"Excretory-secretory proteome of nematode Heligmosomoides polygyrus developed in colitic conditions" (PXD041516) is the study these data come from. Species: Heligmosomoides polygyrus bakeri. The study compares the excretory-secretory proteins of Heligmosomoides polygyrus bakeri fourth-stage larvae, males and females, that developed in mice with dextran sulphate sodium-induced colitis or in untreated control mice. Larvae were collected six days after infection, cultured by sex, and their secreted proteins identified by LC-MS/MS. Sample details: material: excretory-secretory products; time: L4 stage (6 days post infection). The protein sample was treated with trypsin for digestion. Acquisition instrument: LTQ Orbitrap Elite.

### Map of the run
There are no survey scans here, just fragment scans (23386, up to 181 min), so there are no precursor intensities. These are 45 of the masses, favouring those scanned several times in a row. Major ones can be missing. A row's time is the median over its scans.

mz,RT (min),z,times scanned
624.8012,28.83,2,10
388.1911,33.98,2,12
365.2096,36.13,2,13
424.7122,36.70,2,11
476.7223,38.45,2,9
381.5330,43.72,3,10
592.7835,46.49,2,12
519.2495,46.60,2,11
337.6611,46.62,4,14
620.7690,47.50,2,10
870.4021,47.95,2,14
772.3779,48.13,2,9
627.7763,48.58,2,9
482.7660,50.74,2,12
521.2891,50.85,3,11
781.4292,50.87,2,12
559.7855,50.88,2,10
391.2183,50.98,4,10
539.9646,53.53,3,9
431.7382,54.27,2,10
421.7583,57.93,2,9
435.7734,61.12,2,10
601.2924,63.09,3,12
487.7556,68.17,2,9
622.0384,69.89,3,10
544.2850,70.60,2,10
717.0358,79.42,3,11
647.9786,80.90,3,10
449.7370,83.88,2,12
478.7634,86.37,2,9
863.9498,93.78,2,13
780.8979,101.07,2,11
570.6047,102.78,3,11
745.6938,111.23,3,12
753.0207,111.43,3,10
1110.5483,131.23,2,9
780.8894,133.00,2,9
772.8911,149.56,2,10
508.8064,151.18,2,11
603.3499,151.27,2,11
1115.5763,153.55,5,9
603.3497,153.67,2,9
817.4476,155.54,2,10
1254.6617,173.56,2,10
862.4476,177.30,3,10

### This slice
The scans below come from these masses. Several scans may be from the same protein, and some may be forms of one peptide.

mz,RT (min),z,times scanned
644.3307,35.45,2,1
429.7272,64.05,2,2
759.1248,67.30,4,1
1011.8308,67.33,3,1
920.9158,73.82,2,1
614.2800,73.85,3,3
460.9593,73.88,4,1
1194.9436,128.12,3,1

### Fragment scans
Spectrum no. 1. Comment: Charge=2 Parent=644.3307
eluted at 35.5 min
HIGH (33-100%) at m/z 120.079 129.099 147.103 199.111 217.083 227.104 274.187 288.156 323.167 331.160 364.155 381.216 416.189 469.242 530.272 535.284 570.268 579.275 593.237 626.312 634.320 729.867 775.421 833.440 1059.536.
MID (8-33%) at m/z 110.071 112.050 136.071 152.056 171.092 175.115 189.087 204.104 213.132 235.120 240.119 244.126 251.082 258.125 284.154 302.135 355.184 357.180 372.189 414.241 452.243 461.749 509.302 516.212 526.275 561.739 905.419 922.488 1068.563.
Candidate peptides:
  TDFFEHKPHK at M+2 (confidence 90%)
Protein: Histidine rich calcium binding protein (HPBE_LOCUS11684, A0A3P7ZGP0)
Assignments: y6 = 775.421 | y7 = 922.488 | y7^2 = 461.749 | y8^2 = 535.284 | b2 = 217.083 | b3 = 364.155 | b7 = 905.419 | b9^2 = 570.268 | y8-H2O^2 = 526.275 | a2 = 189.087 | precursor-H2O^2 = 634.320 | H immonium = 110.071 | F immonium = 120.079

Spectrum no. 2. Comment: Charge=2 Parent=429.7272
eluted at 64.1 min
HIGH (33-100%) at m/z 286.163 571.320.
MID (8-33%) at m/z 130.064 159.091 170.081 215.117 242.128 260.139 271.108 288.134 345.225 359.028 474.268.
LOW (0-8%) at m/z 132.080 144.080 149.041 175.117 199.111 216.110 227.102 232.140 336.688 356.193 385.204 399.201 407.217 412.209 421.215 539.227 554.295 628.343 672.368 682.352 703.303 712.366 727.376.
Candidate peptides:
  WTPELGR (confidence 99%)
Protein: Sushi domain-containing protein (HPBE_LOCUS9434, A0A183FPB0)
Assignments: y1 = 175.117 | y2 = 232.140 | y3 = 345.225 | y4 = 474.268 | y5 = 571.320 | y5^2 = 286.163 | y6 = 672.368 | y6^2 = 336.688 | b2 = 288.134 | y2-NH3 = 215.117 | y5-NH3 = 554.295 | a2 = 260.139 | precursor-NH3^2 = 421.215 | internal PE = 227.102 | W immonium = 159.091

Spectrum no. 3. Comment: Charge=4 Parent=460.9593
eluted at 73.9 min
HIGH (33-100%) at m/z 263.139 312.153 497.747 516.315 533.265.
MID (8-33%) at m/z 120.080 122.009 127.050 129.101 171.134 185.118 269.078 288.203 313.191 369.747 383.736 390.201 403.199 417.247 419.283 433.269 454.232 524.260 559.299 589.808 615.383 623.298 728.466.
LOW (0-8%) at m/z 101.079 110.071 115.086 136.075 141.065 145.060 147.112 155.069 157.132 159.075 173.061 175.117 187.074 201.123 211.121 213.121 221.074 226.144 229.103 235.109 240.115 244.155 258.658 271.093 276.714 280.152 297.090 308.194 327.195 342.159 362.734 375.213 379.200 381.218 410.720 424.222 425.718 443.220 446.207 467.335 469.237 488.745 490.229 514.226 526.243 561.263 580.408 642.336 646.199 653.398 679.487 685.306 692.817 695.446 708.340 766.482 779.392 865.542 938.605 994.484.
Candidate peptides:
  GDLGNGC[Methylthio]LASGAHFNPHK (confidence 99%)
Protein: Superoxide dismutase [Cu-Zn] (HPBE_LOCUS20394, A0A183GDQ7)
Assignments: y1 = 147.112 | y5 = 642.336 | y6 = 779.392 | y6^2 = 390.201 | y7^2 = 425.718 | y8^2 = 454.232 | y9 = 994.484 | y9^2 = 497.747 | y10^2 = 533.265 | y11^2 = 589.808 | y13^2 = 692.817 | b6 = 514.226 | y1-H2O = 129.101 | y9-H2O^2 = 488.745 | y10-H2O^2 = 524.260 | b7-NH3 = 646.199 | a2 = 145.060 | H immonium = 110.071 | F immonium = 120.080

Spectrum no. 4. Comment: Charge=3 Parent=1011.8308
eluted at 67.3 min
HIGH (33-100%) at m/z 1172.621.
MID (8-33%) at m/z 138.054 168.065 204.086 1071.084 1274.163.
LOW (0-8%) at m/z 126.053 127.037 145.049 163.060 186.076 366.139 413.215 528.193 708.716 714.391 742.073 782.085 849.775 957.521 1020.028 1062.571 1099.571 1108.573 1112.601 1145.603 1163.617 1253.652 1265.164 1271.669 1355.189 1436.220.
Candidate peptides: no confident match

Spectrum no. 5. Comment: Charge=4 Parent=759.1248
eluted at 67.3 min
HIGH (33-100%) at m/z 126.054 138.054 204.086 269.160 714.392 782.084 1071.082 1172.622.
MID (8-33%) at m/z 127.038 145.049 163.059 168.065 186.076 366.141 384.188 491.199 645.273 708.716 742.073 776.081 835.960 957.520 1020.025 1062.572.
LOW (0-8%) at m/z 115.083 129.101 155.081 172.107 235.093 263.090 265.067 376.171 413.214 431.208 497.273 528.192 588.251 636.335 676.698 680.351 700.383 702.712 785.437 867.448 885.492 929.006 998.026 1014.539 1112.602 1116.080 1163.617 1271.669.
Candidate peptides:
  LN[Glycan:HexNAc2Hex3]GSVTGLKPGLHGFHIHEK (confidence 90%)
Protein: Superoxide dismutase [Cu-Zn] (HPBE_LOCUS20394, A0A183GDQ7)
Assignments: y3 = 413.214 | y7 = 867.448 | y11 = 1271.669 | y11^2 = 636.335 | y12^2 = 700.383 | y14^2 = 785.437 | y15^2 = 835.960 | y16^2 = 885.492 | y17^2 = 929.006 | y18^2 = 957.520 | y19^2 = 1014.539 | y19^3 = 676.698 | b19^2 = 998.026 | y1-H2O = 129.101 | oxonium HexNAc fragment = 138.054 | oxonium HexNAc-2H2O = 168.065 | oxonium HexNAc-H2O = 186.076 | oxonium HexNAc = 204.086 | oxonium HexHexNAc = 366.141 | oxonium Hex2HexNAc = 528.192 | Y0^3 = 714.392 | Y1^3 = 782.084 | Y0^2 = 1071.082 | Y1^2 = 1172.622 | internal PG = 155.081

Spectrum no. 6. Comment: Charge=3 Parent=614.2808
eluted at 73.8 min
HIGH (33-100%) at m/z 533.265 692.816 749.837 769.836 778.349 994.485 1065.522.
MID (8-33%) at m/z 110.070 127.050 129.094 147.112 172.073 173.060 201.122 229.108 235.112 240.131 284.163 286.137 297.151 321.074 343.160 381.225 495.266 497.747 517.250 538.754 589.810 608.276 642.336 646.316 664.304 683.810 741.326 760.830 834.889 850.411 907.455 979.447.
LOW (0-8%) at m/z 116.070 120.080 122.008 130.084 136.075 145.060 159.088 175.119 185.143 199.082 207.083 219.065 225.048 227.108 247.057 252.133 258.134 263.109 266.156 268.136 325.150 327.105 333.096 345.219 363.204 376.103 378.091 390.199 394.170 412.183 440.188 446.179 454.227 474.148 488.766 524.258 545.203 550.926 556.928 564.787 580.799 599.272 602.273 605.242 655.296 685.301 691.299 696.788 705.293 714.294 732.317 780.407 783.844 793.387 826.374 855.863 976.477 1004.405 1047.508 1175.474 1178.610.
The same neutral mass as scan 3, in a different charge state and at about the same time. Recurring here: scan 3's y5, y6^2, y8^2, y9, y9^2, y10^2, y11^2 and y13^2.
Candidate peptides:
  GDLGNGC[Methylthio]LASGAHFNPHK (confidence 99%)
Protein: Superoxide dismutase [Cu-Zn] (HPBE_LOCUS20394, A0A183GDQ7)
Assignments: y1 = 147.112 | y3 = 381.225 | y4 = 495.266 | y5 = 642.336 | y6^2 = 390.199 | y8 = 907.455 | y8^2 = 454.227 | y9 = 994.485 | y9^2 = 497.747 | y10 = 1065.522 | y10^2 = 533.265 | y11 = 1178.610 | y11^2 = 589.810 | y12^2 = 664.304 | y13^2 = 692.816 | y14^2 = 749.837 | y15^2 = 778.349 | y16^2 = 834.889 | y16^3 = 556.928 | b3 = 286.137 | b4 = 343.160 | y1-NH3 = 130.084 | y9-H2O = 976.477 | y10-H2O = 1047.508 | y10-H2O^2 = 524.258 | y11-H2O^2 = 580.799 | y12-H2O^2 = 655.296 | y13-H2O^2 = 683.810 | y14-NH3^2 = 741.326 | y15-NH3^2 = 769.836 | y16-NH3^2 = 826.374 | b4-H2O = 325.150 | a2 = 145.060 | precursor-H2O^3 = 608.276 | internal GN = 172.073 | internal GNGC[Methylthio] = 378.091 | H immonium = 110.070 | F immonium = 120.080

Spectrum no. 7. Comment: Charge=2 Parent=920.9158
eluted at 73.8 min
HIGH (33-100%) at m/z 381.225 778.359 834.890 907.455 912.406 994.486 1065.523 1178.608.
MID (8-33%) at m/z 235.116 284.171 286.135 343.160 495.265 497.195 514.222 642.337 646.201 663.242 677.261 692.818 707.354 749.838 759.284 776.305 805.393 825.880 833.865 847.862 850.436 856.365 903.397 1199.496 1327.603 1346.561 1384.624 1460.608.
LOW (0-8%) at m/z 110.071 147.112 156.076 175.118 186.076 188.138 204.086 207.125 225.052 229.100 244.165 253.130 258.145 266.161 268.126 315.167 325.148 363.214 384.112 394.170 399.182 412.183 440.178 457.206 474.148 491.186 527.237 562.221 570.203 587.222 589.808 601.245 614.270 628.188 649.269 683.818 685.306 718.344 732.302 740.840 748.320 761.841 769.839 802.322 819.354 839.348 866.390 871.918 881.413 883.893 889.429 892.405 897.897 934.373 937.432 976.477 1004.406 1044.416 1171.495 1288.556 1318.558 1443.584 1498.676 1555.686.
Same neutral mass as scan 6, at another charge and at about the same time. Recurring here: that scan's y8, y9, y10, y11, y11^2, y13^2, y14^2 and y16^2.
Candidate peptides:
  GDLGNGC[Methylthio]LASGAHFNPHK (confidence 99%)
Protein: Superoxide dismutase [Cu-Zn] (HPBE_LOCUS20394, A0A183GDQ7)
Assignments: y1 = 147.112 | y2 = 284.171 | y3 = 381.225 | y4 = 495.265 | y5 = 642.337 | y7 = 850.436 | y8 = 907.455 | y9 = 994.486 | y10 = 1065.523 | y11 = 1178.608 | y11^2 = 589.808 | y12 = 1327.603 | y13 = 1384.624 | y13^2 = 692.818 | y14 = 1498.676 | y14^2 = 749.838 | y15 = 1555.686 | y16^2 = 834.890 | y17^2 = 892.405 | b4 = 343.160 | b5 = 457.206 | b6 = 514.222 | b8 = 776.305 | b10 = 934.373 | b13 = 1199.496 | b14 = 1346.561 | b15 = 1460.608 | b17^2 = 847.862 | y2-H2O = 266.161 | y3-H2O = 363.214 | y9-H2O = 976.477 | y13-H2O^2 = 683.818 | y14-H2O^2 = 740.840 | y15-NH3^2 = 769.839 | y16-H2O^2 = 825.880 | y17-NH3^2 = 883.893 | b3-H2O = 268.126 | b4-H2O = 325.148 | b5-NH3 = 440.178 | b6-NH3 = 497.195 | b7-NH3 = 646.201 | b8-NH3 = 759.284 | b12-H2O = 1044.416 | b15-NH3 = 1443.584 | b17-NH3^2 = 839.348 | a3 = 258.145 | a4 = 315.167 | a13 = 1171.495 | precursor-NH3^2 = 912.406 | H immonium = 110.071

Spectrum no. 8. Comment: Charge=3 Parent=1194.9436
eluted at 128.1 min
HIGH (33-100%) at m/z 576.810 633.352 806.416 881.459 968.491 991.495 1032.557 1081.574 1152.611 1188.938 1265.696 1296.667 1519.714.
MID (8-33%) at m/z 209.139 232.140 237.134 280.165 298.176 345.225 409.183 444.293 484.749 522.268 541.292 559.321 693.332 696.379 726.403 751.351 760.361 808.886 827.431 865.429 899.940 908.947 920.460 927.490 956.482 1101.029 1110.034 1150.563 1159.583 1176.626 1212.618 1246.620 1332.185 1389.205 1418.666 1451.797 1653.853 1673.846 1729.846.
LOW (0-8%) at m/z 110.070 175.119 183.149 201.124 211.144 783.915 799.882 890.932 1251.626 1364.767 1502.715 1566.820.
Candidate peptides:
  HVGDLGNINAPASGDTPISISDSVIALSGQHDVIGR (confidence 99%)
Protein: Superoxide dismutase [Cu-Zn] (HPBE_LOCUS20394, A0A183GDQ7)
Assignments: y1 = 175.119 | y2 = 232.140 | y3 = 345.225 | y4 = 444.293 | y5 = 559.321 | y5^2 = 280.165 | y6 = 696.379 | y8 = 881.459 | y9 = 968.491 | y9^2 = 484.749 | y10 = 1081.574 | y10^2 = 541.292 | y11 = 1152.611 | y11^2 = 576.810 | y12 = 1265.696 | y12^2 = 633.352 | y13 = 1364.767 | y14 = 1451.797 | y14^2 = 726.403 | y15 = 1566.820 | y15^2 = 783.915 | y16 = 1653.853 | y16^2 = 827.431 | y18^2 = 927.490 | y20^2 = 1032.557 | y24^2 = 1212.618 | y26^2 = 1296.667 | y27^2 = 1332.185 | y28^2 = 1389.205 | y34^2 = 1673.846 | b2 = 237.134 | b4 = 409.183 | b5 = 522.268 | b7 = 693.332 | b8 = 806.416 | b9 = 920.460 | b10 = 991.495 | b12 = 1159.583 | b13 = 1246.620 | b15 = 1418.666 | b16 = 1519.714 | b16^2 = 760.361 | b17^2 = 808.886 | b18 = 1729.846 | b18^2 = 865.429 | b19^2 = 908.947 | b23^2 = 1110.034 | b26^2 = 1251.626 | b16-H2O^2 = 751.351 | b17-H2O^2 = 799.882 | b19-H2O^2 = 899.940 | b20-H2O^2 = 956.482 | b23-H2O^2 = 1101.029 | b24-H2O^2 = 1150.563 | a2 = 209.139 | precursor-H2O^3 = 1188.938 | internal PI-CO = 183.149 | internal IS = 201.124 | internal PI = 211.144 | internal PIS = 298.176 | H immonium = 110.070

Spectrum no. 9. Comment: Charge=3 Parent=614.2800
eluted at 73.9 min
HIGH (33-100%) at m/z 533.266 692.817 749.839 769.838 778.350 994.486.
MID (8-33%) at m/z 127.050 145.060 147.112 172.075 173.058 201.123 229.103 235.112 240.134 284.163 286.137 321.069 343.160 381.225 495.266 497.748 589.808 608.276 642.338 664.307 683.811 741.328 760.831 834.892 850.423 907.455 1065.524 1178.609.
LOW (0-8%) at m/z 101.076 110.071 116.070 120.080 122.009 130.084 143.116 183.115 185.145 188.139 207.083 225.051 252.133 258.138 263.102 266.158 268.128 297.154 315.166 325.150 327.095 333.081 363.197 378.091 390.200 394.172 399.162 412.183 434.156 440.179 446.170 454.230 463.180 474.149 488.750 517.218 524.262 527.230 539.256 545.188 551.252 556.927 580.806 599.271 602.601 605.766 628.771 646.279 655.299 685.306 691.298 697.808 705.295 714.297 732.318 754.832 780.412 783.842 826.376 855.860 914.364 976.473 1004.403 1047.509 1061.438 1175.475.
The same neutral mass as scan 7, at another charge and at about the same time. The peaks in common include that scan's y8, y9, y10, y11, y11^2, y13^2, y14^2 and y16^2.
Candidate peptides:
  GDLGNGC[Methylthio]LASGAHFNPHK (confidence 99%)
Protein: Superoxide dismutase [Cu-Zn] (HPBE_LOCUS20394, A0A183GDQ7)
Assignments: y1 = 147.112 | y3 = 381.225 | y4 = 495.266 | y5 = 642.338 | y6^2 = 390.200 | y8 = 907.455 | y8^2 = 454.230 | y9 = 994.486 | y9^2 = 497.748 | y10 = 1065.524 | y10^2 = 533.266 | y11 = 1178.609 | y11^2 = 589.808 | y12^2 = 664.307 | y13^2 = 692.817 | y14^2 = 749.839 | y15^2 = 778.350 | y16^2 = 834.892 | y16^3 = 556.927 | b2 = 173.058 | b3 = 286.137 | b4 = 343.160 | y1-NH3 = 130.084 | y9-H2O = 976.473 | y10-H2O = 1047.509 | y10-H2O^2 = 524.262 | y11-H2O^2 = 580.806 | y12-H2O^2 = 655.299 | y13-H2O^2 = 683.811 | y14-NH3^2 = 741.328 | y15-NH3^2 = 769.838 | y16-NH3^2 = 826.376 | b3-H2O = 268.128 | b4-H2O = 325.150 | b5-NH3 = 440.179 | a2 = 145.060 | a4 = 315.166 | precursor-H2O^3 = 608.276 | internal NGC[Methylthio] = 321.069 | internal GNGC[Methylthio] = 378.091 | internal NGC[Methylthio]L = 434.156 | H immonium = 110.071 | F immonium = 120.080

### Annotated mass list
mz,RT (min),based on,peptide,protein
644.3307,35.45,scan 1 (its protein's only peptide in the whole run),TDFFEHKPHK at M+2,Histidine rich calcium binding protein (A0A3P7ZGP0) (rests on one peptide)
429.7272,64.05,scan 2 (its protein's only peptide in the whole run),WTPELGR,Sushi domain-containing protein (A0A183FPB0) (rests on one peptide)
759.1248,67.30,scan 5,LN[Glycan:HexNAc2Hex3]GSVTGLKPGLHGFHIHEK,Superoxide dismutase [Cu-Zn] (A0A183GDQ7)
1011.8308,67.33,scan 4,not assigned,-
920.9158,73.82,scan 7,GDLGNGC[Methylthio]LASGAHFNPHK,Superoxide dismutase [Cu-Zn] (A0A183GDQ7)
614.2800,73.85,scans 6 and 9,GDLGNGC[Methylthio]LASGAHFNPHK,Superoxide dismutase [Cu-Zn] (A0A183GDQ7)
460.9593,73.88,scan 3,GDLGNGC[Methylthio]LASGAHFNPHK,Superoxide dismutase [Cu-Zn] (A0A183GDQ7)
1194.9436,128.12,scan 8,HVGDLGNINAPASGDTPISISDSVIALSGQHDVIGR,Superoxide dismutase [Cu-Zn] (A0A183GDQ7)

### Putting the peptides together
- Scans 3, 5, 6, 7, 8 and 9: 3 peptides of Superoxide dismutase [Cu-Zn] (HPBE_LOCUS20394, A0A183GDQ7). These scans cover residues 58-95 and 107-142 of its 229 residues.